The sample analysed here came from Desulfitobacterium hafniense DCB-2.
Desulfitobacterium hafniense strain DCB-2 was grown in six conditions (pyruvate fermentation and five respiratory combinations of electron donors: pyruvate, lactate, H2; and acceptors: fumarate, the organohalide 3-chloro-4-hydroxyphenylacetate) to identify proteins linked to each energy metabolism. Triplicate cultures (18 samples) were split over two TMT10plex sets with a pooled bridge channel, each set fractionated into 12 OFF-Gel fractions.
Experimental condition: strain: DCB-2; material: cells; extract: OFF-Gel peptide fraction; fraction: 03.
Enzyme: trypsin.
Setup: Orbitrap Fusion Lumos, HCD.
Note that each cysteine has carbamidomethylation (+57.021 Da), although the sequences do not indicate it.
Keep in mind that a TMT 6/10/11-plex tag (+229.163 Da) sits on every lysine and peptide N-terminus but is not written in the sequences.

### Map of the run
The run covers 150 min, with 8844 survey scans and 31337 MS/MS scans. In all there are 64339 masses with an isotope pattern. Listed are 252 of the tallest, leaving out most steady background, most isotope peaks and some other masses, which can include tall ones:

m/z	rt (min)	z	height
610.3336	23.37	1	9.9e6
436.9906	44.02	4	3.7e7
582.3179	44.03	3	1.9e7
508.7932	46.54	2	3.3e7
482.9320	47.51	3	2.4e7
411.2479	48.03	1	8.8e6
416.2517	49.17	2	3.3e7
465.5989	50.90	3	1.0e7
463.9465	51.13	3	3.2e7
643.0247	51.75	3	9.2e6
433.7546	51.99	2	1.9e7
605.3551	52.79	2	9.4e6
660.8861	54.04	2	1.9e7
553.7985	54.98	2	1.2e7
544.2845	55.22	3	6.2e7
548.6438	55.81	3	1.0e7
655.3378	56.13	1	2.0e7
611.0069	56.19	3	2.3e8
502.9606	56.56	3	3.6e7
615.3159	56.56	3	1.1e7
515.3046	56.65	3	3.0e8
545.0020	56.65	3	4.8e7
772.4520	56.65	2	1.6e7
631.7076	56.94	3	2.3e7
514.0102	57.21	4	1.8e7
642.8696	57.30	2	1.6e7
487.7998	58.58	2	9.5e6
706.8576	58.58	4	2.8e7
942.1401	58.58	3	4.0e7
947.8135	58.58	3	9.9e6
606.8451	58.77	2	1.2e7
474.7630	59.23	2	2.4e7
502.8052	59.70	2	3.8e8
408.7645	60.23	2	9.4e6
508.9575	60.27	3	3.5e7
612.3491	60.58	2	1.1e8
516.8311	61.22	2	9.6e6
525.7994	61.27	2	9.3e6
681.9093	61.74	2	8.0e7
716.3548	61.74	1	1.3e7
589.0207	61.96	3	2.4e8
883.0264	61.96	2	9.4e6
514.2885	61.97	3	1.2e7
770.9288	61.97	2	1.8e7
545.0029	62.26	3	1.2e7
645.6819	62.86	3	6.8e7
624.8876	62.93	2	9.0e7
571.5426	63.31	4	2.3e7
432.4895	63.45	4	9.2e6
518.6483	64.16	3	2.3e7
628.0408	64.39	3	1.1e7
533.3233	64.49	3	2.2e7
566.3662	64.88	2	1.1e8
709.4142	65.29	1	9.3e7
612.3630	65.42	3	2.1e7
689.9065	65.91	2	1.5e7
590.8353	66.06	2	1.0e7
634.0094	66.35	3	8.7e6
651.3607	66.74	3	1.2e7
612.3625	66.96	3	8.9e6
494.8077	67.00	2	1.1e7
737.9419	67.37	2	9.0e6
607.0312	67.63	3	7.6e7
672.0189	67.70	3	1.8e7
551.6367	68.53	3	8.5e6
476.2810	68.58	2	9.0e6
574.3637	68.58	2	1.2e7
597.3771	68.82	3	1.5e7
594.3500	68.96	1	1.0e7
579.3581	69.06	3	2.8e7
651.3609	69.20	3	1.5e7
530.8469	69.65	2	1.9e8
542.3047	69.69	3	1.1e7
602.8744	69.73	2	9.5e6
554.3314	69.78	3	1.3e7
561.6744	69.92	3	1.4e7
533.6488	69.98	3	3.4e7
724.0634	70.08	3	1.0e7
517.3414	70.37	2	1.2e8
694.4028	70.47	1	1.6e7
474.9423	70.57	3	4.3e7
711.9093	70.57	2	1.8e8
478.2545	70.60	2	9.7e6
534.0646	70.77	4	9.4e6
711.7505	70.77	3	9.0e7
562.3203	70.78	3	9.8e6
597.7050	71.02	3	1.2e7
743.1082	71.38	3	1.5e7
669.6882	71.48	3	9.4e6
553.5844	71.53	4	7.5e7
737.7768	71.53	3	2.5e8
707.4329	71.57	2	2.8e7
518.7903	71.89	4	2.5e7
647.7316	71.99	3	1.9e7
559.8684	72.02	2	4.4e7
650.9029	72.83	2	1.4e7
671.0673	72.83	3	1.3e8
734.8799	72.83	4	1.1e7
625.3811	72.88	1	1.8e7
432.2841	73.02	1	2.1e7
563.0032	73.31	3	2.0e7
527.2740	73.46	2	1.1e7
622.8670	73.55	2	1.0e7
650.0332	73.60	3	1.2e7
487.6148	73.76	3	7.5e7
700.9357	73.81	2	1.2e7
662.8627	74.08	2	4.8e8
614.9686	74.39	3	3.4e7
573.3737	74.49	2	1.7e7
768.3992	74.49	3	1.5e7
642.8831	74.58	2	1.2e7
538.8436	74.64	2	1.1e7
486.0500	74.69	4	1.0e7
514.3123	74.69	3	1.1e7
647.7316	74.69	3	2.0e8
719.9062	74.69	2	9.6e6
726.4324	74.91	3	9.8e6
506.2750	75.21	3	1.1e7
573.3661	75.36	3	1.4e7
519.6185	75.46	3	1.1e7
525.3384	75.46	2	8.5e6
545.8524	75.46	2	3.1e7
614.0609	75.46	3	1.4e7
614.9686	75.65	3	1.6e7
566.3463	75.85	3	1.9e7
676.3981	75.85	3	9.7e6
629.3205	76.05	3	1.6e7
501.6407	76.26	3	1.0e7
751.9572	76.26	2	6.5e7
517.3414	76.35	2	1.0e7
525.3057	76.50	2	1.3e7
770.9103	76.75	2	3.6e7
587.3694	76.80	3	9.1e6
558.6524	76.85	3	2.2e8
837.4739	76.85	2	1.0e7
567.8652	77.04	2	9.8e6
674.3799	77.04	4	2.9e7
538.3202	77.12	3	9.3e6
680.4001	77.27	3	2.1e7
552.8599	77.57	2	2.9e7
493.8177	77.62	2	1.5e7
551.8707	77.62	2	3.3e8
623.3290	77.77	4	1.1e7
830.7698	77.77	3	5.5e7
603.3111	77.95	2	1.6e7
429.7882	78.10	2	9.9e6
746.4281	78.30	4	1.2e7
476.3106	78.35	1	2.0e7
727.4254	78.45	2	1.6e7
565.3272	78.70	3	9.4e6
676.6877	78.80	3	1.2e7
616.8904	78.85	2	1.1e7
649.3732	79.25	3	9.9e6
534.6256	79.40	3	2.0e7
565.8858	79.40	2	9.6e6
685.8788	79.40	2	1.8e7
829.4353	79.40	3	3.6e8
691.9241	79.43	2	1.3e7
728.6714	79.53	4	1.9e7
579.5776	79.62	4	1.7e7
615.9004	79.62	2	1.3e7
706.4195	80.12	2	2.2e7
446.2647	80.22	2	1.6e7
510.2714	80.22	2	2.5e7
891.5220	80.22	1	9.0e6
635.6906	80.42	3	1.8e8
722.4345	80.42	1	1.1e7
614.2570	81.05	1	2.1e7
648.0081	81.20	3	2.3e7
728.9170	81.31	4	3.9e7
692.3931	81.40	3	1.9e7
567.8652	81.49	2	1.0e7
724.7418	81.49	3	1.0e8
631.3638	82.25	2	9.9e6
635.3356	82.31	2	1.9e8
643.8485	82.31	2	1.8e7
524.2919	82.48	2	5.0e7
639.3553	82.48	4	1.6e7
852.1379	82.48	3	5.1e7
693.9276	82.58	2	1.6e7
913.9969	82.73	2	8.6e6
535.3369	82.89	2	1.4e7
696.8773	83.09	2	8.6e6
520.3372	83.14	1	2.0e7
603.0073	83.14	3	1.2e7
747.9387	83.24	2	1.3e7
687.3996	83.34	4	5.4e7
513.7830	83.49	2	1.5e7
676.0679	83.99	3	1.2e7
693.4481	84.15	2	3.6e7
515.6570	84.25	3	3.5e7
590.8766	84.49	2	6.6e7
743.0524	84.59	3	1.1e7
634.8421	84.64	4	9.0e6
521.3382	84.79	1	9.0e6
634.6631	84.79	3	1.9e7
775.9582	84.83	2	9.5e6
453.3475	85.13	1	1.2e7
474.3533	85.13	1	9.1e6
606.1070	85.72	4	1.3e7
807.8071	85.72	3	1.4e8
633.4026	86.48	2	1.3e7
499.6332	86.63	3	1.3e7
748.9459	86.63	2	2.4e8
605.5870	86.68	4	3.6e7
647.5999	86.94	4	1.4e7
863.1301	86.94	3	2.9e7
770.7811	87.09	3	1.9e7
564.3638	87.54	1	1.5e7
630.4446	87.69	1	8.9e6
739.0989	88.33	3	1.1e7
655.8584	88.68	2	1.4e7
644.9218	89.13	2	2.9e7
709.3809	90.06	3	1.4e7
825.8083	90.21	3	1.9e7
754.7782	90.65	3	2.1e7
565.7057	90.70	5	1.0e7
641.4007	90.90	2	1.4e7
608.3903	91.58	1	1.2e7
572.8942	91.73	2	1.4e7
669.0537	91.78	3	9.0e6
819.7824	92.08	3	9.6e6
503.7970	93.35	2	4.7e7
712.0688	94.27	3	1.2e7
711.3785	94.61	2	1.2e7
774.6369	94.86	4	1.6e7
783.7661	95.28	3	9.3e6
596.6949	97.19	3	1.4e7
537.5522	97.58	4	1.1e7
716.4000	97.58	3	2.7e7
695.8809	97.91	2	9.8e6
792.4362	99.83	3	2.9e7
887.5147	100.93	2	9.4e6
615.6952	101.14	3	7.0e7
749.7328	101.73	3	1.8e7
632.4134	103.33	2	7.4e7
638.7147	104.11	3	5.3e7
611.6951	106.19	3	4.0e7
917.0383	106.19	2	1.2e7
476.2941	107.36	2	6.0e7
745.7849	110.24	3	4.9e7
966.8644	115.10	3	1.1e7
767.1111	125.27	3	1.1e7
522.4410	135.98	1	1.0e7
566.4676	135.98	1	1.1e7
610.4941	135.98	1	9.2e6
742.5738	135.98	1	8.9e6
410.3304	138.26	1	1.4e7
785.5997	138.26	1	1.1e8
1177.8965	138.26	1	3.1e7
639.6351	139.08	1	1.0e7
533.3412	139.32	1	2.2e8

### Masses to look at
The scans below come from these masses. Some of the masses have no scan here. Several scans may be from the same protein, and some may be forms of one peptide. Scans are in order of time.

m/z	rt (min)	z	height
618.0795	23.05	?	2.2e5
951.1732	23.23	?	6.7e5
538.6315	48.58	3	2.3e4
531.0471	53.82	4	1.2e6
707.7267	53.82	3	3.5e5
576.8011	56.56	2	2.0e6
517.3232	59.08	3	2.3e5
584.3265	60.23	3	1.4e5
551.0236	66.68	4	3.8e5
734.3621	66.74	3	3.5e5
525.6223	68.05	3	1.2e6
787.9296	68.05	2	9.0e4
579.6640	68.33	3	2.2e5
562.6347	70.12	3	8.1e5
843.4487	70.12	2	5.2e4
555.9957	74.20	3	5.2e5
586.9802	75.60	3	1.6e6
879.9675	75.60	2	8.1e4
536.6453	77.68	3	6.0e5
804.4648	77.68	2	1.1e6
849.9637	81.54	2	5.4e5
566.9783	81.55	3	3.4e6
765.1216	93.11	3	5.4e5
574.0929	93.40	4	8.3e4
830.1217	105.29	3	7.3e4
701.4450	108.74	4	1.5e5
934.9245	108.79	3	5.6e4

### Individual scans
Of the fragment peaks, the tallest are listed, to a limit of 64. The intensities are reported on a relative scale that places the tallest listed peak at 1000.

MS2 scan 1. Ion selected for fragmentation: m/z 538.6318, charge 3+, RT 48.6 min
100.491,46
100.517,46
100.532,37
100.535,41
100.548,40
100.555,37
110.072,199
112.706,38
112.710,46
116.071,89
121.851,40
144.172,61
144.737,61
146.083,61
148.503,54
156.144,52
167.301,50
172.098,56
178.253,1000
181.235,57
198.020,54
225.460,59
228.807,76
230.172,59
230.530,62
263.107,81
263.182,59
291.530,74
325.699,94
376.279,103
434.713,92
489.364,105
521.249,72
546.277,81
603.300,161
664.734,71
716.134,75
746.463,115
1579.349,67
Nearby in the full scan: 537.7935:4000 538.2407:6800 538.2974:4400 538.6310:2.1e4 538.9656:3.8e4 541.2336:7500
Sequences that fit:
  DNSGHQQELK 98%
Explained peaks:
| m/z | ion |
|---|---|
| 110.07 | Imm-H |
| 230.17 | tag ion |
| 376.28 | y1 |
| 434.71 | b6^2 |
| 489.36 | y2 |
| 546.28 | b3 |
| 603.30 | b4 |
| 746.46 | y4 |

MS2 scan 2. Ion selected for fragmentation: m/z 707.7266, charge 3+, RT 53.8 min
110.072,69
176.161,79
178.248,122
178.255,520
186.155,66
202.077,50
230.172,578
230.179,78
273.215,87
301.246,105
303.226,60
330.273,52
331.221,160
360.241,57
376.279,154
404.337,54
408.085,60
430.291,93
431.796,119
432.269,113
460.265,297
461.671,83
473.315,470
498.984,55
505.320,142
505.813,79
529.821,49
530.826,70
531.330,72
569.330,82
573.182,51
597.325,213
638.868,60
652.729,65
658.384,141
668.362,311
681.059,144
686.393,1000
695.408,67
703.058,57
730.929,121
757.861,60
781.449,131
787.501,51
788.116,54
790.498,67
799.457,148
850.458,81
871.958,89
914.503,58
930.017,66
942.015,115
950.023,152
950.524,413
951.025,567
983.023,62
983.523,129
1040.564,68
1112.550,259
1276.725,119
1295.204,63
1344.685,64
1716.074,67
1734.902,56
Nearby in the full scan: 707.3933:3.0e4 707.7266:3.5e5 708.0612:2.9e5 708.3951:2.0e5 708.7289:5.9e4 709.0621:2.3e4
Sequences that fit:
  TEHAISEDM(ox)KEK 99%
Explained peaks:
| m/z | ion |
|---|---|
| 110.07 | Imm-H |
| 230.17 | tag ion |
| 303.23 | a1 |
| 331.22 | b1 |
| 376.28 | y1 |
| 431.80 | y3^2 |
| 432.27 | a2 |
| 460.27 | b2 |
| 505.32 | y2 |
| 569.33 | a3 |
| 597.33 | b3 |
| 668.36 | b4 |
| 686.39 | parent-CH4SO^3 |
| 781.45 | b5 |
| 1112.55 | b8 |
| 1276.73 | y7-CH4SO |

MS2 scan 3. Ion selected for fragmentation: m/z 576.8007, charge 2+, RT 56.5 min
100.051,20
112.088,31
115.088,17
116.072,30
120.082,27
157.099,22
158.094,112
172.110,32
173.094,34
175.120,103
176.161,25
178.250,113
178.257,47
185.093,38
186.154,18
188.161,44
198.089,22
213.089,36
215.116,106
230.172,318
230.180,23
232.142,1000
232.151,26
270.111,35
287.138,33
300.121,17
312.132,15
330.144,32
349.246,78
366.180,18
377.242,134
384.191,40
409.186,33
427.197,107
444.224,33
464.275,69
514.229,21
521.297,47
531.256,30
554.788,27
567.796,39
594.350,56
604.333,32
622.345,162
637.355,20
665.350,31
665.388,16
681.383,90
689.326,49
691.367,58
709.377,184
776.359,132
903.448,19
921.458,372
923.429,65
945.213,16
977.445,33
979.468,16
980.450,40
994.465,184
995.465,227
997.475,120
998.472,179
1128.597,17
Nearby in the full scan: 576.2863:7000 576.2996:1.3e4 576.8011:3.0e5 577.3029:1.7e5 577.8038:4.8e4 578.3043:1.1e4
Sequences that fit:
  FSGTSPDGR 99%
Explained peaks:
| m/z | ion |
|---|---|
| 112.09 | Imm-R-NH3 |
| 120.08 | Imm-F |
| 157.10 | internal SP-CO |
| 158.09 | y1-NH3 |
| 175.12 | y1 |
| 185.09 | internal SP |
| 213.09 | internal PD |
| 215.12 | y2-NH3 |
| 230.17 | tag ion |
| 232.14 | y2 |
| 270.11 | internal PDG |
| 300.12 | internal SPD |
| 330.14 | y3-NH3 |
| 349.25 | a1 |
| 377.24 | b1 |
| 427.20 | y4-NH3 |
| 444.22 | y4 |
| 464.28 | b2 |
| 514.23 | y5-NH3 |
| 521.30 | b3 |
| 531.26 | y5 |
| 567.80 | parent-H2O^2 |
| 594.35 | a4 |
| 604.33 | b4-H2O |
| 622.35 | b4 |
| 681.38 | a5 |
| 689.33 | y7 |
| 691.37 | b5-H2O |
| 709.38 | b5 |
| 776.36 | y8 |
| 903.45 | b7-H2O |
| 921.46 | b7 |

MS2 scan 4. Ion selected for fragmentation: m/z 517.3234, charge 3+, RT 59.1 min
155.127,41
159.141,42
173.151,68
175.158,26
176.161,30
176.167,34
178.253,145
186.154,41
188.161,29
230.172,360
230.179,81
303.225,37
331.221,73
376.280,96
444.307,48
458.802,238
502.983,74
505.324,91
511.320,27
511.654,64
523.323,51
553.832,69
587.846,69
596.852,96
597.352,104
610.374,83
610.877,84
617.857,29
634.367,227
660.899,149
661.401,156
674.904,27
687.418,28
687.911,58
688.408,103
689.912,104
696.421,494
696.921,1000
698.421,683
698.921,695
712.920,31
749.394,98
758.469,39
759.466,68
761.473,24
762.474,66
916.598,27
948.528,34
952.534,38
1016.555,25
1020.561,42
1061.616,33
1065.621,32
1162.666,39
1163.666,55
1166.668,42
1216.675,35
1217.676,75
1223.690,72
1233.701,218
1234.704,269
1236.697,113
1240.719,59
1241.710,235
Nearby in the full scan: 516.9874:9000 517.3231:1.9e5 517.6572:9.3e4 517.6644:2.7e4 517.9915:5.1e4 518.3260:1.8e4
Sequences that fit:
  TLEDKEK 40%
  something else 60%
Explained peaks:
| m/z | ion |
|---|---|
| 230.17 | tag ion |
| 303.23 | a1 |
| 331.22 | b1 |
| 376.28 | y1 |
| 444.31 | b2 |
| 505.32 | y2 |
| 511.32 | parent-H2O^3 |
| 523.32 | b5^2 |
| 553.83 | y5^2 |
| 587.85 | b6^2 |
| 610.37 | y6^2 |
| 610.88 | y6^2 iso1 |

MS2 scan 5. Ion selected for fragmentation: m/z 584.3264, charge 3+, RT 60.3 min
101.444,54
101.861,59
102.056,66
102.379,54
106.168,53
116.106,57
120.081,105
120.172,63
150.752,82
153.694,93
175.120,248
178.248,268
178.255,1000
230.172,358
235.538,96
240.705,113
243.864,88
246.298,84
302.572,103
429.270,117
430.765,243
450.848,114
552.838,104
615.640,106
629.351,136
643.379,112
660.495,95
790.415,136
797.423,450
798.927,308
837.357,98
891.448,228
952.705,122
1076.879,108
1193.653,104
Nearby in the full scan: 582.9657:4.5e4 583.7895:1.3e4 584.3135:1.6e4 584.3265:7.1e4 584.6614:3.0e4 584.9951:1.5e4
Sequences that fit:
  AQEAFDEKQAR 99%
Explained peaks:
| m/z | ion |
|---|---|
| 102.06 | Imm-E |
| 120.08 | Imm-F |
| 175.12 | y1 |
| 230.17 | tag ion |
| 429.27 | b2 |
| 430.77 | y5^2 |
| 629.35 | b4 |
| 891.45 | b6 |
| 1193.65 | y8 |

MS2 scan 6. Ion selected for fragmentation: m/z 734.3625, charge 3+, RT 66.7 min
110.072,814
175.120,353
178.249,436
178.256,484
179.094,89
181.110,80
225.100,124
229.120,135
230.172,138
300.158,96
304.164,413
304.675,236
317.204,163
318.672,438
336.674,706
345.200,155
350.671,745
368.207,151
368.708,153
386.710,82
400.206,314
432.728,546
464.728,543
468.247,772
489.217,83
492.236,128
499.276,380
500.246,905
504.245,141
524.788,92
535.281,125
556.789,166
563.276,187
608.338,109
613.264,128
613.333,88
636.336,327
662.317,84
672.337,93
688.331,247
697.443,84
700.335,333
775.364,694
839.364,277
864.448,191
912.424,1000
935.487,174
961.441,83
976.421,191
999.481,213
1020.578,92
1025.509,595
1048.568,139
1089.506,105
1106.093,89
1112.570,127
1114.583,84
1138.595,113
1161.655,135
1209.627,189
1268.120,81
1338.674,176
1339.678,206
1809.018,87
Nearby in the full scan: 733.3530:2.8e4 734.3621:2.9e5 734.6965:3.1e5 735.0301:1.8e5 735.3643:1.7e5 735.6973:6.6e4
Sequences that fit:
  DM(ox)AHVEAIIHSM(ox)TAEER 99%
Explained peaks:
| m/z | ion |
|---|---|
| 110.07 | Imm-H |
| 175.12 | y1 |
| 230.17 | tag ion |
| 300.16 | internal VEA |
| 304.16 | y2 |
| 317.20 | a1 |
| 345.20 | b1 |
| 350.67 | b4^2 |
| 400.21 | b5^2 |
| 464.73 | b6^2 |
| 492.24 | b2 |
| 499.28 | b3-CH4SO |
| 500.25 | b7^2 |
| 504.25 | y4 |
| 535.28 | a3 |
| 556.79 | b8^2 |
| 563.28 | b3 |
| 613.33 | b9^2 |
| 636.34 | b4-CH4SO |
| 672.34 | a4 |
| 688.33 | y6-CH4SO |
| 700.34 | b4 |
| 775.36 | y7-CH4SO |
| 839.36 | y7 |
| 864.45 | b6-CH4SO |
| 912.42 | y8-CH4SO |
| 935.49 | b7-CH4SO |
| 976.42 | y8 |
| 999.48 | b7 |
| 1025.51 | y9-CH4SO |
| 1048.57 | b8-CH4SO |
| 1089.51 | y9 |
| 1112.57 | b8 |
| 1138.60 | y10-CH4SO |
| 1161.66 | b9-CH4SO |
| 1209.63 | y11-CH4SO |
| 1338.67 | y12-CH4SO |
| 1339.68 | y12-CH4SO iso1 |

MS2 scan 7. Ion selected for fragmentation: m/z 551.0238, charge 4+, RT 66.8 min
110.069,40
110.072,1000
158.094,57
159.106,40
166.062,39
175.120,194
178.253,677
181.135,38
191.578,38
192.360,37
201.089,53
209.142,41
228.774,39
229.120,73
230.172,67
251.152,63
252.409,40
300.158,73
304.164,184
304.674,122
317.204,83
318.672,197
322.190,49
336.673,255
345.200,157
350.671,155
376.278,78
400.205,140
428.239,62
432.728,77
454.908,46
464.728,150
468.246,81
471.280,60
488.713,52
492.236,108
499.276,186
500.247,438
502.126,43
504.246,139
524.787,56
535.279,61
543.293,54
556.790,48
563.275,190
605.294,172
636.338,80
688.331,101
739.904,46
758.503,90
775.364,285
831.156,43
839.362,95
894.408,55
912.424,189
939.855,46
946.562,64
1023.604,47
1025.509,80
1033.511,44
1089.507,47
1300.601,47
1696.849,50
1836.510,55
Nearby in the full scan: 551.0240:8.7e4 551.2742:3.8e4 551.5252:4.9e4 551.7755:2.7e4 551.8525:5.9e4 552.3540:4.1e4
The same neutral mass as scan 6, at another charge and at about the same time. The peaks in common include scan 6's b6^2, b7^2, b8^2, y1, y2, y4, y7 and y9.
Sequences that fit:
  DM(ox)AHVEAIIHSM(ox)TAEER 99%
Explained peaks:
| m/z | ion |
|---|---|
| 110.07 | Imm-H |
| 158.09 | y1-NH3 |
| 175.12 | y1 |
| 201.09 | internal EA |
| 229.12 | internal VE |
| 230.17 | tag ion |
| 251.15 | internal IH |
| 300.16 | internal VEA |
| 304.16 | y2 |
| 317.20 | a1 |
| 345.20 | b1 |
| 350.67 | b4^2 |
| 400.21 | b5^2 |
| 428.24 | b2-CH4SO |
| 454.91 | b10^3 |
| 464.73 | b6^2 |
| 488.71 | y8^2 |
| 492.24 | b2 |
| 499.28 | b3-CH4SO |
| 500.25 | b7^2 |
| 504.25 | y4 |
| 535.28 | a3 |
| 556.79 | b8^2 |
| 563.28 | b3 |
| 605.29 | y5 |
| 636.34 | b4-CH4SO |
| 688.33 | y6-CH4SO |
| 775.36 | y7-CH4SO |
| 839.36 | y7 |
| 912.42 | y8-CH4SO |
| 1025.51 | y9-CH4SO |
| 1089.51 | y9 |

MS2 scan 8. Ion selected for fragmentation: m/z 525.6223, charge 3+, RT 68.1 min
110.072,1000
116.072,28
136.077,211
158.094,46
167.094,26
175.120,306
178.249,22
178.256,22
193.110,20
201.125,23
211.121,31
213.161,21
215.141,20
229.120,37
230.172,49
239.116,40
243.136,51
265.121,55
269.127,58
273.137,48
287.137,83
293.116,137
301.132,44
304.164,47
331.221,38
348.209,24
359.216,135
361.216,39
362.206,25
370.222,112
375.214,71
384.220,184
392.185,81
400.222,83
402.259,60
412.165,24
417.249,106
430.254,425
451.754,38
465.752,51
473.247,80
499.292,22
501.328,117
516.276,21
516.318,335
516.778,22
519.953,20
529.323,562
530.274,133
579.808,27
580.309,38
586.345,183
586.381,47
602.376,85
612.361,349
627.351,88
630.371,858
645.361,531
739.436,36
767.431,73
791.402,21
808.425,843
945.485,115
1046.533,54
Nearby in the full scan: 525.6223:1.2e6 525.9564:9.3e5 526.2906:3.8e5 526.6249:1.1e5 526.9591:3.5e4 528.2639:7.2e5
Sequences that fit:
  EAVTHYEVLER 99%
Explained peaks:
| m/z | ion |
|---|---|
| 110.07 | Imm-H |
| 136.08 | Imm-Y |
| 158.09 | y1-NH3 |
| 175.12 | y1 |
| 201.13 | internal VT |
| 211.12 | internal TH-CO |
| 213.16 | internal VL |
| 215.14 | internal LE-CO |
| 229.12 | internal EV |
| 230.17 | tag ion |
| 239.12 | internal TH |
| 243.14 | internal LE |
| 265.12 | internal YE-CO |
| 273.14 | internal HY-CO |
| 287.14 | y2-NH3 |
| 293.12 | internal YE |
| 301.13 | internal HY |
| 304.16 | y2 |
| 331.22 | a1 |
| 359.22 | b1 |
| 375.21 | b5-H2O^2 |
| 384.22 | b5^2 |
| 392.19 | internal YEV |
| 400.22 | y3-NH3 |
| 402.26 | a2 |
| 417.25 | y3 |
| 430.25 | b2 |
| 465.75 | b6^2 |
| 473.25 | y7^2 |
| 499.29 | y4-NH3 |
| 501.33 | a3 |
| 516.32 | y4 |
| 529.32 | b3 |
| 530.27 | b7^2 |
| 579.81 | b8^2 |
| 580.31 | b8^2 iso1 |
| 602.38 | a4 |
| 612.36 | b4-H2O |
| 627.35 | y5-H2O |
| 630.37 | b4 |
| 645.36 | y5 |
| 739.44 | a5 |
| 767.43 | b5 |
| 791.40 | y6-NH3 |
| 808.43 | y6 |
| 945.49 | y7 |
| 1046.53 | y8 |

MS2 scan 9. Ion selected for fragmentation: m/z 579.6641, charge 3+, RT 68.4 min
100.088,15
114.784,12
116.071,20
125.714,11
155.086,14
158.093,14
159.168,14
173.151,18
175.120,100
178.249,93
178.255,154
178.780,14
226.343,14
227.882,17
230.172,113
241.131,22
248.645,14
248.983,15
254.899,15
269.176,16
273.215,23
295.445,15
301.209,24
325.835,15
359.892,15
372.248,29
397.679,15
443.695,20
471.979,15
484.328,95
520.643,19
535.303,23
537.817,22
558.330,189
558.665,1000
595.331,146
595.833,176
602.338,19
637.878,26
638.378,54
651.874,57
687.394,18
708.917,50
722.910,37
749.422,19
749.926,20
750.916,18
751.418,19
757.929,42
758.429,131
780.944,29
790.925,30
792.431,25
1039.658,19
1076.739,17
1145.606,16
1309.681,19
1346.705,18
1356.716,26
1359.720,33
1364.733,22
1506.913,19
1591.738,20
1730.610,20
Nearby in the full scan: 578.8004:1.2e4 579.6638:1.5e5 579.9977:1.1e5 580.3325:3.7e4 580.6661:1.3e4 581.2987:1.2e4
Sequences that fit:
  AASEKEDILM(ox)R 90%
Explained peaks:
| m/z | ion |
|---|---|
| 158.09 | y1-NH3 |
| 175.12 | y1 |
| 230.17 | tag ion |
| 273.22 | a1 |
| 301.21 | b1 |
| 372.25 | b2 |
| 484.33 | y4-CH4SO |
| 537.82 | b6^2 |
| 558.33 | parent-CH4SO^3 |
| 595.33 | b7^2 |
| 595.83 | b7^2 iso1 |
| 651.87 | b8^2 |

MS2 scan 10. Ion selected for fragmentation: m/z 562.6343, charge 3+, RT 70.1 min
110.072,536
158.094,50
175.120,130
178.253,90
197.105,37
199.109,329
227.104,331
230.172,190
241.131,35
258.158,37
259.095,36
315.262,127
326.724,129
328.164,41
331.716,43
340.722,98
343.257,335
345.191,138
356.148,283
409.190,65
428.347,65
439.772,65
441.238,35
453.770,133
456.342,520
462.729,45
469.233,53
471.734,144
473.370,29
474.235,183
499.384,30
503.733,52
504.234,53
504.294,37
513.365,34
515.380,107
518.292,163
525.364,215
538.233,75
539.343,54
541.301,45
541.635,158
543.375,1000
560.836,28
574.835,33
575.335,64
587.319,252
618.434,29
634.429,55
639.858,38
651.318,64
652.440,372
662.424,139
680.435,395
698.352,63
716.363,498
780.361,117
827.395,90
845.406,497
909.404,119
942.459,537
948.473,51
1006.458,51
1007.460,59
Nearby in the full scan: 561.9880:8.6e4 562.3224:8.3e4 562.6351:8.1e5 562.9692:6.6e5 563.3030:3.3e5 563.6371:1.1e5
Sequences that fit:
  LLSHPEEIESM(ox)R 99%
Explained peaks:
| m/z | ion |
|---|---|
| 110.07 | Imm-H |
| 158.09 | y1-NH3 |
| 175.12 | y1 |
| 199.11 | internal PE-CO |
| 227.10 | internal PE |
| 230.17 | tag ion |
| 258.16 | y2-CH4SO |
| 259.10 | internal EE |
| 315.26 | a1 |
| 331.72 | b4-H2O^2 |
| 340.72 | b4^2 |
| 343.26 | b1 |
| 345.19 | y3-CH4SO |
| 356.15 | internal PEE |
| 409.19 | y3 |
| 428.35 | a2 |
| 453.77 | b6^2 |
| 456.34 | b2 |
| 469.23 | internal PEEI |
| 471.73 | y8-CH4SO^2 |
| 474.24 | y4-CH4SO |
| 503.73 | y8^2 |
| 504.23 | y8^2 iso1 |
| 515.38 | a3 |
| 518.29 | b7^2 |
| 525.36 | b3-H2O |
| 538.23 | y4 |
| 541.30 | parent-CH4SO^3 |
| 543.38 | b3 |
| 574.84 | b8^2 |
| 587.32 | y5-CH4SO |
| 651.32 | y5 |
| 652.44 | a4 |
| 662.42 | b4-H2O |
| 680.44 | b4 |
| 716.36 | y6-CH4SO |
| 780.36 | y6 |
| 845.41 | y7-CH4SO |
| 909.40 | y7 |
| 942.46 | y8-CH4SO |
| 1006.46 | y8 |
| 1007.46 | y8 iso1 |

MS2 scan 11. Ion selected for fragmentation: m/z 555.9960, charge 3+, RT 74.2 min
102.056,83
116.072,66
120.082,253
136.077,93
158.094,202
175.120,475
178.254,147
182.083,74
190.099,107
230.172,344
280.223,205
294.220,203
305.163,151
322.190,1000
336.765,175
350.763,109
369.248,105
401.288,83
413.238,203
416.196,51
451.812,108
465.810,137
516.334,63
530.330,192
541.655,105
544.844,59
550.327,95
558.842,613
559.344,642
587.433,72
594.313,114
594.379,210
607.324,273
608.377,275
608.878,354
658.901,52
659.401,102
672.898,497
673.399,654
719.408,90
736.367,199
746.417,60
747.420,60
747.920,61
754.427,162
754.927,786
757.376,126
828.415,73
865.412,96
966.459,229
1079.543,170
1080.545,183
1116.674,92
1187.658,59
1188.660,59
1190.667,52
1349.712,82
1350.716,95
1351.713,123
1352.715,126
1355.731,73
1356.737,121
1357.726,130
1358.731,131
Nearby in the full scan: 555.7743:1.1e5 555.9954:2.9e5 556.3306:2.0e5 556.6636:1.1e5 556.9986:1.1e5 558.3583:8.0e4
Sequences that fit:
  KITEEGVEFR 99%
Explained peaks:
| m/z | ion |
|---|---|
| 102.06 | Imm-E |
| 120.08 | Imm-F |
| 158.09 | y1-NH3 |
| 175.12 | y1 |
| 230.17 | tag ion |
| 294.22 | b1^2 |
| 305.16 | y2-NH3 |
| 322.19 | y2 |
| 350.76 | b2^2 |
| 401.29 | b3^2 |
| 465.81 | b4^2 |
| 530.33 | b5^2 |
| 550.33 | b6-NH3^2 |
| 558.84 | b6^2 |
| 559.34 | b6^2 iso1 |
| 587.43 | b1 |
| 607.32 | y5 |
| 608.38 | b7^2 |
| 608.88 | b7^2 iso1 |
| 672.90 | b8^2 |
| 673.40 | b8^2 iso1 |
| 736.37 | y6 |
| 865.41 | y7 |
| 966.46 | y8 |
| 1079.54 | y9 |
| 1080.55 | y9 iso1 |
| 1116.67 | b6 |

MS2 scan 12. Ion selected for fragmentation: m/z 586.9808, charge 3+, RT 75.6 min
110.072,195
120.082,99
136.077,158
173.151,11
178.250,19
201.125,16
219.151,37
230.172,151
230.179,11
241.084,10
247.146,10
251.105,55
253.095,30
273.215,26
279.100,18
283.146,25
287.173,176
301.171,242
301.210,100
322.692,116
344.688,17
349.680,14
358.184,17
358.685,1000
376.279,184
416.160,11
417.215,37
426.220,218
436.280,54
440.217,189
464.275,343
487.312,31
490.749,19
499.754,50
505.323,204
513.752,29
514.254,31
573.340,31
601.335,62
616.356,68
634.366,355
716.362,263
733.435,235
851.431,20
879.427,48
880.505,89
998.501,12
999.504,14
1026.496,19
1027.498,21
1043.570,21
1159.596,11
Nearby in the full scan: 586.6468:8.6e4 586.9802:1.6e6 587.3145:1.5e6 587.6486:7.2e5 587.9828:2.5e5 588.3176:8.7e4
Sequences that fit:
  AYHDYFVEEK 99%
Explained peaks:
| m/z | ion |
|---|---|
| 110.07 | Imm-H |
| 120.08 | Imm-F |
| 136.08 | Imm-Y |
| 219.15 | internal FV-CO |
| 230.17 | tag ion |
| 247.15 | internal FV |
| 251.11 | internal DY-CO |
| 253.10 | internal HD |
| 273.22 | a1 |
| 279.10 | internal DY |
| 301.17 | b3^2 |
| 301.21 | b1 |
| 349.68 | b4-H2O^2 |
| 358.69 | b4^2 |
| 376.28 | y1 |
| 416.16 | internal YHD |
| 436.28 | a2 |
| 440.22 | b5^2 |
| 464.28 | b2 |
| 487.31 | y2-H2O |
| 505.32 | y2 |
| 513.75 | b6^2 |
| 514.25 | b6^2 iso1 |
| 573.34 | a3 |
| 601.34 | b3 |
| 616.36 | y3-H2O |
| 634.37 | y3 |
| 716.36 | b4 |
| 733.44 | y4 |
| 851.43 | a5 |
| 879.43 | b5 |
| 880.51 | y5 |
| 998.50 | a6 |
| 999.50 | a6 iso1 |
| 1026.50 | b6 |
| 1027.50 | b6 iso1 |
| 1043.57 | y6 |

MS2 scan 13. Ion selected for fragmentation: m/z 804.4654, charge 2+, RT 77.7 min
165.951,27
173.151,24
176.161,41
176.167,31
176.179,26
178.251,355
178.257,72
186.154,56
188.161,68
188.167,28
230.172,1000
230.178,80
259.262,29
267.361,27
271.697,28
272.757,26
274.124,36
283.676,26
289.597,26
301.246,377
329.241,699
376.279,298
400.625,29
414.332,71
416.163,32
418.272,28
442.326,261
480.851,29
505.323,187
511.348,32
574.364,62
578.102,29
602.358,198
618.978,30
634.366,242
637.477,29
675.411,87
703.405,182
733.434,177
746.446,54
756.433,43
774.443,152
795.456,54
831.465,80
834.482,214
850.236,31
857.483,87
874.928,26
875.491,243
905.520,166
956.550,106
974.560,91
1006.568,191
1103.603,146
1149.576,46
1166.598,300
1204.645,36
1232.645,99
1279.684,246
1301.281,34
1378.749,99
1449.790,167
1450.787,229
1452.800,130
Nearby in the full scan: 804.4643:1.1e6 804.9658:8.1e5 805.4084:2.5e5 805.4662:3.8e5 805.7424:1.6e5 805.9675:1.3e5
Sequences that fit:
  VICTATVEEK 99%
Explained peaks:
| m/z | ion |
|---|---|
| 230.17 | tag ion |
| 274.12 | internal IC |
| 301.25 | a1 |
| 329.24 | b1 |
| 376.28 | y1 |
| 414.33 | a2 |
| 442.33 | b2 |
| 505.32 | y2 |
| 574.36 | a3 |
| 602.36 | b3 |
| 634.37 | y3 |
| 675.41 | a4 |
| 703.41 | b4 |
| 733.43 | y4 |
| 746.45 | a5 |
| 756.43 | b5-H2O |
| 774.44 | b5 |
| 795.46 | parent-H2O^2 |
| 834.48 | y5 |
| 857.48 | b6-H2O |
| 875.49 | b6 |
| 905.52 | y6 |
| 956.55 | b7-H2O |
| 974.56 | b7 |
| 1006.57 | y7 |
| 1103.60 | b8 |
| 1149.58 | y8-NH3 |
| 1166.60 | y8 |
| 1204.65 | a9 |
| 1232.65 | b9 |
| 1279.68 | y9 |

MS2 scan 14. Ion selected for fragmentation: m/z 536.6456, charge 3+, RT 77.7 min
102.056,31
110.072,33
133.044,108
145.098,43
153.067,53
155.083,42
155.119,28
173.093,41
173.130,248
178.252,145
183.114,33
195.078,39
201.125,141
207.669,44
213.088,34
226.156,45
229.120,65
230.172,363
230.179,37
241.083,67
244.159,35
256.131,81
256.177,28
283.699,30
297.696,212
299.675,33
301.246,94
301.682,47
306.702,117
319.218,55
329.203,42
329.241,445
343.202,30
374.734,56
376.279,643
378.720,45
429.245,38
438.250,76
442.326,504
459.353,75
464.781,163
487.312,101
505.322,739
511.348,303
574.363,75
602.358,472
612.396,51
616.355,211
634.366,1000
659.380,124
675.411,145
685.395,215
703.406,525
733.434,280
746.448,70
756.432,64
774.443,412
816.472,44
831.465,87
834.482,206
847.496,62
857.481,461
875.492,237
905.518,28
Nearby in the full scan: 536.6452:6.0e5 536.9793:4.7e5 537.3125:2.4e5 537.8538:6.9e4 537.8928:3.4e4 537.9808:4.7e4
Same neutral mass as scan 13, in a different charge state and at about the same time. The peaks in common include scan 13's b5, b6, y1, y2, y3, y4, y5 and y6.
Sequences that fit:
  VICTATVEEK 99%
Explained peaks:
| m/z | ion |
|---|---|
| 102.06 | Imm-E |
| 133.04 | Imm-C(cam) |
| 145.10 | internal TA-CO |
| 155.08 | internal TA-H2O |
| 173.09 | internal TA |
| 173.13 | internal TV-CO |
| 183.11 | internal TV-H2O |
| 201.13 | internal TV |
| 229.12 | internal VE |
| 230.17 | tag ion |
| 244.16 | y2-H2O^2 |
| 301.25 | a1 |
| 329.24 | b1 |
| 376.28 | y1 |
| 442.33 | b2 |
| 487.31 | y2-H2O |
| 505.32 | y2 |
| 574.36 | a3 |
| 602.36 | b3 |
| 616.36 | y3-H2O |
| 634.37 | y3 |
| 675.41 | a4 |
| 685.40 | b4-H2O |
| 703.41 | b4 |
| 733.43 | y4 |
| 746.45 | a5 |
| 756.43 | b5-H2O |
| 774.44 | b5 |
| 816.47 | y5-H2O |
| 834.48 | y5 |
| 847.50 | a6 |
| 857.48 | b6-H2O |
| 875.49 | b6 |
| 905.52 | y6 |

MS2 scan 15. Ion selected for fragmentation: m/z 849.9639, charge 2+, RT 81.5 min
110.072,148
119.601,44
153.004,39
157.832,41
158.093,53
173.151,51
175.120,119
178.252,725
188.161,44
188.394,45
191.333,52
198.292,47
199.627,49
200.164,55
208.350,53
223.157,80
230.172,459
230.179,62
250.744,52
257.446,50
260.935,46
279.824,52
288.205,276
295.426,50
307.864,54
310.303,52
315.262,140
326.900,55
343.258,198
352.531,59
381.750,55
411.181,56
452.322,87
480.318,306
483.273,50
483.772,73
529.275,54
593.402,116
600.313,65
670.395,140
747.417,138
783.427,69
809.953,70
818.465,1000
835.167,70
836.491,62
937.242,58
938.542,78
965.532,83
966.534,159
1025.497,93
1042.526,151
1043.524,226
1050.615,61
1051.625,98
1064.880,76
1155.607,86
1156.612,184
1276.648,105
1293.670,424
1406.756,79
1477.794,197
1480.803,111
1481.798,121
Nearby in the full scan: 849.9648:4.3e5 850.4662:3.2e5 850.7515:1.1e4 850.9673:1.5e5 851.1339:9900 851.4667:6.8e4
Sequences that fit:
  LHINEELM(ox)GELR 99%
Explained peaks:
| m/z | ion |
|---|---|
| 110.07 | Imm-H |
| 158.09 | y1-NH3 |
| 175.12 | y1 |
| 230.17 | tag ion |
| 288.21 | y2 |
| 315.26 | a1 |
| 343.26 | b1 |
| 452.32 | a2 |
| 480.32 | b2 |
| 483.27 | b6^2 |
| 593.40 | b3 |
| 670.40 | y6-CH4SO |
| 836.49 | b5 |
| 965.53 | b6 |
| 1042.53 | y9-CH4SO |
| 1155.61 | y10-CH4SO |

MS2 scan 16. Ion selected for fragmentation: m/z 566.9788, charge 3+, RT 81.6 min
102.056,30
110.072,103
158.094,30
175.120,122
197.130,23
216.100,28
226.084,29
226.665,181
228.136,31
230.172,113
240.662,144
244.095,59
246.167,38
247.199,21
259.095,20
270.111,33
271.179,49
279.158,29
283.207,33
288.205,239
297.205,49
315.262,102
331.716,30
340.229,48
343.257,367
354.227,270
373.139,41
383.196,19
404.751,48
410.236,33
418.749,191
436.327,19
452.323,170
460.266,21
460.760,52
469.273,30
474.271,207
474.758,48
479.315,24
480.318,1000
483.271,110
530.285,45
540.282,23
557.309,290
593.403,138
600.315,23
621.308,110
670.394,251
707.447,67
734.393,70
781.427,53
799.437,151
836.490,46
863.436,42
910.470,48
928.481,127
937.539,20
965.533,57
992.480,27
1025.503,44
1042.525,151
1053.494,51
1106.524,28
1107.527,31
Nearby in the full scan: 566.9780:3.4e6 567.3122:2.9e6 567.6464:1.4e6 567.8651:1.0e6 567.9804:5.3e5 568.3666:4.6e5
Same neutral mass as scan 15, in a different charge state and at about the same time. Recurring here: scan 15's b1, b2, b3, b5, b6, b6^2, y1 and y2.
Sequences that fit:
  LHINEELM(ox)GELR 99%
Explained peaks:
| m/z | ion |
|---|---|
| 102.06 | Imm-E |
| 110.07 | Imm-H |
| 158.09 | y1-NH3 |
| 175.12 | y1 |
| 216.10 | internal NE-CO |
| 226.08 | internal NE-H2O |
| 228.14 | internal IN |
| 230.17 | tag ion |
| 240.66 | b2^2 |
| 244.10 | internal NE |
| 259.10 | internal EE |
| 271.18 | y2-NH3 |
| 288.21 | y2 |
| 297.21 | b3^2 |
| 315.26 | a1 |
| 343.26 | b1 |
| 354.23 | b4^2 |
| 373.14 | internal NEE |
| 410.24 | b5-NH3^2 |
| 418.75 | b5^2 |
| 452.32 | a2 |
| 474.27 | y4 |
| 474.76 | b6-NH3^2 |
| 480.32 | b2 |
| 483.27 | b6^2 |
| 557.31 | y5-CH4SO |
| 593.40 | b3 |
| 621.31 | y5 |
| 670.39 | y6-CH4SO |
| 707.45 | b4 |
| 734.39 | y6 |
| 799.44 | y7-CH4SO |
| 836.49 | b5 |
| 863.44 | y7 |
| 928.48 | y8-CH4SO |
| 937.54 | a6 |
| 965.53 | b6 |
| 992.48 | y8 |
| 1042.53 | y9-CH4SO |
| 1106.52 | y9 |
| 1107.53 | y9 iso1 |

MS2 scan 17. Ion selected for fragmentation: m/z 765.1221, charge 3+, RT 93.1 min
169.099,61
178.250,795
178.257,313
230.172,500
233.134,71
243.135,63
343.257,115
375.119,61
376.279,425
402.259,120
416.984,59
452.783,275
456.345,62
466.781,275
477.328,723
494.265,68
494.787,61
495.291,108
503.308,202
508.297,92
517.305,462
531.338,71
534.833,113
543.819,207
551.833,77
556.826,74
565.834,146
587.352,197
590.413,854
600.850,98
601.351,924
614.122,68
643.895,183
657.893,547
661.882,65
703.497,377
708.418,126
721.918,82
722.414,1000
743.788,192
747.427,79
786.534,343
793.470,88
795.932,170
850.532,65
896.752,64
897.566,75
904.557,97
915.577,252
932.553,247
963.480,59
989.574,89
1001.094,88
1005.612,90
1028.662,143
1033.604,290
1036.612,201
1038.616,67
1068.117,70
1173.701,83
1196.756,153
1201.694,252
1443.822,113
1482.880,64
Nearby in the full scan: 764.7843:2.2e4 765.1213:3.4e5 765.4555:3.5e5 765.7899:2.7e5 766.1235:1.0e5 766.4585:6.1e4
Sequences that fit:
  SKEETPALEM(ox)ILTK 99%
Explained peaks:
| m/z | ion |
|---|---|
| 169.10 | internal PA |
| 230.17 | tag ion |
| 243.14 | internal LE |
| 376.28 | y1 |
| 402.26 | b3^2 |
| 466.78 | b4^2 |
| 477.33 | y2 |
| 508.30 | b5-H2O^2 |
| 517.31 | b5^2 |
| 556.83 | b6-H2O^2 |
| 565.83 | b6^2 |
| 590.41 | y3 |
| 601.35 | b7^2 |
| 657.89 | b8^2 |
| 703.50 | y4 |
| 722.41 | b9^2 |
| 743.79 | parent-CH4SO^3 |
| 786.53 | y5-CH4SO |
| 795.93 | b10^2 |
| 850.53 | y5 |
| 904.56 | a4 |
| 915.58 | y6-CH4SO |
| 932.55 | b4 |
| 1005.61 | a5 |
| 1028.66 | y7-CH4SO |
| 1033.60 | b5 |
| 1173.70 | a7 |
| 1196.76 | y9-CH4SO |
| 1201.69 | b7 |
| 1443.82 | b9 |

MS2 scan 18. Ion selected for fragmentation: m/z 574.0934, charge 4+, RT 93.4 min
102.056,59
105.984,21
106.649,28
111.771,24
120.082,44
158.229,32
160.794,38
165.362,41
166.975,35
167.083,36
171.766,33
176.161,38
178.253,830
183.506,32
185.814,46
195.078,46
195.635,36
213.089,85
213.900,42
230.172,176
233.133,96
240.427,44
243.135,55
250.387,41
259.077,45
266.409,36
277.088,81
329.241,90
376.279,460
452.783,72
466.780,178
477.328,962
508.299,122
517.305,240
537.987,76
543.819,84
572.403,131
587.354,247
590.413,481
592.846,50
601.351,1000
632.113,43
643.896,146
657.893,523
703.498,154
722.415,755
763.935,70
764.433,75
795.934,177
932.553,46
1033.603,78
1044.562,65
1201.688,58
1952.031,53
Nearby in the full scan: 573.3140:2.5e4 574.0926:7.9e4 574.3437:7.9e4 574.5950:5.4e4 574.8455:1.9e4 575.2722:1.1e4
Same neutral mass as scan 17, in a different charge state and at about the same time. Recurring here: scan 17's b7^2, b8^2, b9^2, b10^2, y1, y2, y3 and y4.
Sequences that fit:
  SKEETPALEM(ox)ILTK 99%
Explained peaks:
| m/z | ion |
|---|---|
| 102.06 | Imm-E |
| 230.17 | tag ion |
| 243.14 | internal LE |
| 259.08 | internal EM(ox)-H2O |
| 277.09 | internal EM(ox) |
| 376.28 | y1 |
| 466.78 | b4^2 |
| 477.33 | y2 |
| 508.30 | b5-H2O^2 |
| 517.31 | b5^2 |
| 572.40 | y3-H2O |
| 590.41 | y3 |
| 601.35 | b7^2 |
| 657.89 | b8^2 |
| 703.50 | y4 |
| 722.42 | b9^2 |
| 795.93 | b10^2 |
| 932.55 | b4 |
| 1033.60 | b5 |
| 1201.69 | b7 |

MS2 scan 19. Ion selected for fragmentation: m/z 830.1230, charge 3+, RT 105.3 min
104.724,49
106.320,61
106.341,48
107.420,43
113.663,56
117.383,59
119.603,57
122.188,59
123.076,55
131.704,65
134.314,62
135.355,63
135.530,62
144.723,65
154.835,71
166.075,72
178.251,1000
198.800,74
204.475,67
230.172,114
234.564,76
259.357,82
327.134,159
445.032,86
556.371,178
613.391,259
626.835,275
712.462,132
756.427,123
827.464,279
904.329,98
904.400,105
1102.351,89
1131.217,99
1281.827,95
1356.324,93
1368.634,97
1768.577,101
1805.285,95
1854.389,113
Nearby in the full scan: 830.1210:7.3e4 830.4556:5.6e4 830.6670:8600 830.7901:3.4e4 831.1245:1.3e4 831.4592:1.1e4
Sequences that fit: none found

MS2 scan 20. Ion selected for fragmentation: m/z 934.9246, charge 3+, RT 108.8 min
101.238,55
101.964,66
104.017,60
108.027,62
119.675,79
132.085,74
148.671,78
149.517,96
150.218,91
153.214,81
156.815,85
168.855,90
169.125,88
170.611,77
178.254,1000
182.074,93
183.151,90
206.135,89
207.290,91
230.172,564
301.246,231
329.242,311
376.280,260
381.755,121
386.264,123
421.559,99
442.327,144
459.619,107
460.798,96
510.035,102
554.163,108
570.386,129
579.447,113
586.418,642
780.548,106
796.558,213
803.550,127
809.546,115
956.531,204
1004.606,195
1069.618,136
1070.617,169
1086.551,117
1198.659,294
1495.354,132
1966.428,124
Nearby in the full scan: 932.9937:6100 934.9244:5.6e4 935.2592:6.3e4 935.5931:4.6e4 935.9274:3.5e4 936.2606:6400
Sequences that fit:
  VIQEQEIEPLGAIKPIPIK 99%
Explained peaks:
| m/z | ion |
|---|---|
| 230.17 | tag ion |
| 301.25 | a1 |
| 329.24 | b1 |
| 376.28 | y1 |
| 442.33 | b2 |
| 570.39 | b3 |
| 586.42 | y3 |
| 796.56 | y5 |
| 809.55 | internal PLGAIK |
| 956.53 | b6 |
| 1069.62 | b7 |
| 1070.62 | b7 iso1 |
| 1198.66 | b8 |

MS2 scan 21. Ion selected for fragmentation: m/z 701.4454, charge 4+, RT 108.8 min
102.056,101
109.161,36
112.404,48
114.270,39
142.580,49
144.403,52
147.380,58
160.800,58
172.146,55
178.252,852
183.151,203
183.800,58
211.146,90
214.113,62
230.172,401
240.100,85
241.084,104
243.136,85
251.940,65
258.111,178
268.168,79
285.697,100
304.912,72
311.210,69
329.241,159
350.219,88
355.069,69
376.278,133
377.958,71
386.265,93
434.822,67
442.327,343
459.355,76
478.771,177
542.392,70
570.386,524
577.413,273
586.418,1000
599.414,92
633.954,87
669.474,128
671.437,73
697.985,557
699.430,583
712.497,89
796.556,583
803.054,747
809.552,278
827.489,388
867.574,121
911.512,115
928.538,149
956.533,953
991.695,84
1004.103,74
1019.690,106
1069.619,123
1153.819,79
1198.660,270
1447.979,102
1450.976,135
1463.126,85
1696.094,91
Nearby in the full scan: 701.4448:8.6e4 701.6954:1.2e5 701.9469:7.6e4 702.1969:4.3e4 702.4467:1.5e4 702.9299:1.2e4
The same neutral mass as scan 20, in a different charge state and at about the same time. Recurring here: scan 20's b2, b3, b6, b7, b8, y1, y3 and y5.
Sequences that fit:
  VIQEQEIEPLGAIKPIPIK 99%
Explained peaks:
| m/z | ion |
|---|---|
| 102.06 | Imm-E |
| 183.15 | internal PL-CO |
| 211.15 | internal PL |
| 230.17 | tag ion |
| 240.10 | internal QE-H2O |
| 243.14 | internal EI |
| 258.11 | internal QE |
| 268.17 | internal PLG |
| 329.24 | b1 |
| 376.28 | y1 |
| 442.33 | b2 |
| 542.39 | a3 |
| 570.39 | b3 |
| 577.41 | y6^2 |
| 586.42 | y3 |
| 599.41 | internal GAIK |
| 633.95 | y7^2 |
| 669.47 | y8^2 |
| 671.44 | a4 |
| 697.99 | y9^2 |
| 699.43 | b4 |
| 796.56 | y5 |
| 803.05 | y11^2 |
| 809.55 | internal PLGAIK |
| 827.49 | b5 |
| 867.57 | y12^2 |
| 928.54 | a6 |
| 956.53 | b6 |
| 1004.10 | b14^2 |
| 1069.62 | b7 |
| 1153.82 | y6 |
| 1198.66 | b8 |

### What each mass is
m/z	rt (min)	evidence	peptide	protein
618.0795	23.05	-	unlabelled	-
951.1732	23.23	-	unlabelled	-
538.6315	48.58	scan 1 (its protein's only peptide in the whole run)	DNSGHQQELK	GHMP kinase (B8G246) (rests on one peptide)
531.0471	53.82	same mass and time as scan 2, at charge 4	TEHAISEDM(ox)KEK	pyrG
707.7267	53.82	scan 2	TEHAISEDM(ox)KEK	pyrG
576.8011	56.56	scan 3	FSGTSPDGR	pyrG
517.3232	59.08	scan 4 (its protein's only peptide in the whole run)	TLEDKEK (only a guess)	DUF3991 domain-containing protein (Q24NH0), if the peptide is right (rests on one peptide)
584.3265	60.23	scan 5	AQEAFDEKQAR	ffh
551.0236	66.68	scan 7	DM(ox)AHVEAIIHSM(ox)TAEER	ffh
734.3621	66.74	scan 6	DM(ox)AHVEAIIHSM(ox)TAEER	ffh
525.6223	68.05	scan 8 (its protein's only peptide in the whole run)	EAVTHYEVLER	Pseudouridine synthase (B8FT16) (rests on one peptide)
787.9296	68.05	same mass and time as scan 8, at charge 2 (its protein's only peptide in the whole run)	EAVTHYEVLER	Pseudouridine synthase (B8FT16) (rests on one peptide)
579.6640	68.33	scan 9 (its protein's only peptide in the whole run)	AASEKEDILM(ox)R	Metal-sensitive transcriptional repressor (B8FX32) (rests on one peptide)
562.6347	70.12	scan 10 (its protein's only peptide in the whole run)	LLSHPEEIESM(ox)R	Monogalactosyldiacylglycerol synthase (B8FVI2) (rests on one peptide)
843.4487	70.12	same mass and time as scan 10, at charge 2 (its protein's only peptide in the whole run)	LLSHPEEIESM(ox)R	Monogalactosyldiacylglycerol synthase (B8FVI2) (rests on one peptide)
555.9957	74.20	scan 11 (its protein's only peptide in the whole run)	KITEEGVEFR	tgt (rests on one peptide)
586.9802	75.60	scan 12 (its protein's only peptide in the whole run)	AYHDYFVEEK	smpB (rests on one peptide)
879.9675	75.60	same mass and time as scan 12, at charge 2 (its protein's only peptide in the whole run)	AYHDYFVEEK	smpB (rests on one peptide)
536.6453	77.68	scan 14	VICTATVEEK	rph
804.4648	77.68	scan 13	VICTATVEEK	rph
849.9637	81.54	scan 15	LHINEELM(ox)GELR	ffh
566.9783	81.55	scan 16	LHINEELM(ox)GELR	ffh
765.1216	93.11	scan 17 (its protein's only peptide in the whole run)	SKEETPALEM(ox)ILTK	Uncharacterized protein (B8G1K1) (rests on one peptide)
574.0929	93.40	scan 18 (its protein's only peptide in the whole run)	SKEETPALEM(ox)ILTK	Uncharacterized protein (B8G1K1) (rests on one peptide)
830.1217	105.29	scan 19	unlabelled	-
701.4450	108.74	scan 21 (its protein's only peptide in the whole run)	VIQEQEIEPLGAIKPIPIK	Sigma54 specific transcriptional regulator, Fis family (B8G299) (rests on one peptide)
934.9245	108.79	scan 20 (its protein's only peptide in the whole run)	VIQEQEIEPLGAIKPIPIK	Sigma54 specific transcriptional regulator, Fis family (B8G299) (rests on one peptide)

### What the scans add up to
- Scans 2 and 3: 2 peptides of CTP synthase (pyrG, Q24MK9). These scans cover residues 213-224 and 480-488 of its 532 residues.
- Scans 5, 6, 7, 15 and 16: 3 peptides of Signal recognition particle protein (ffh, B8FRL7). These scans cover residues 193-204, 305-315 and 367-383 of its 453 residues.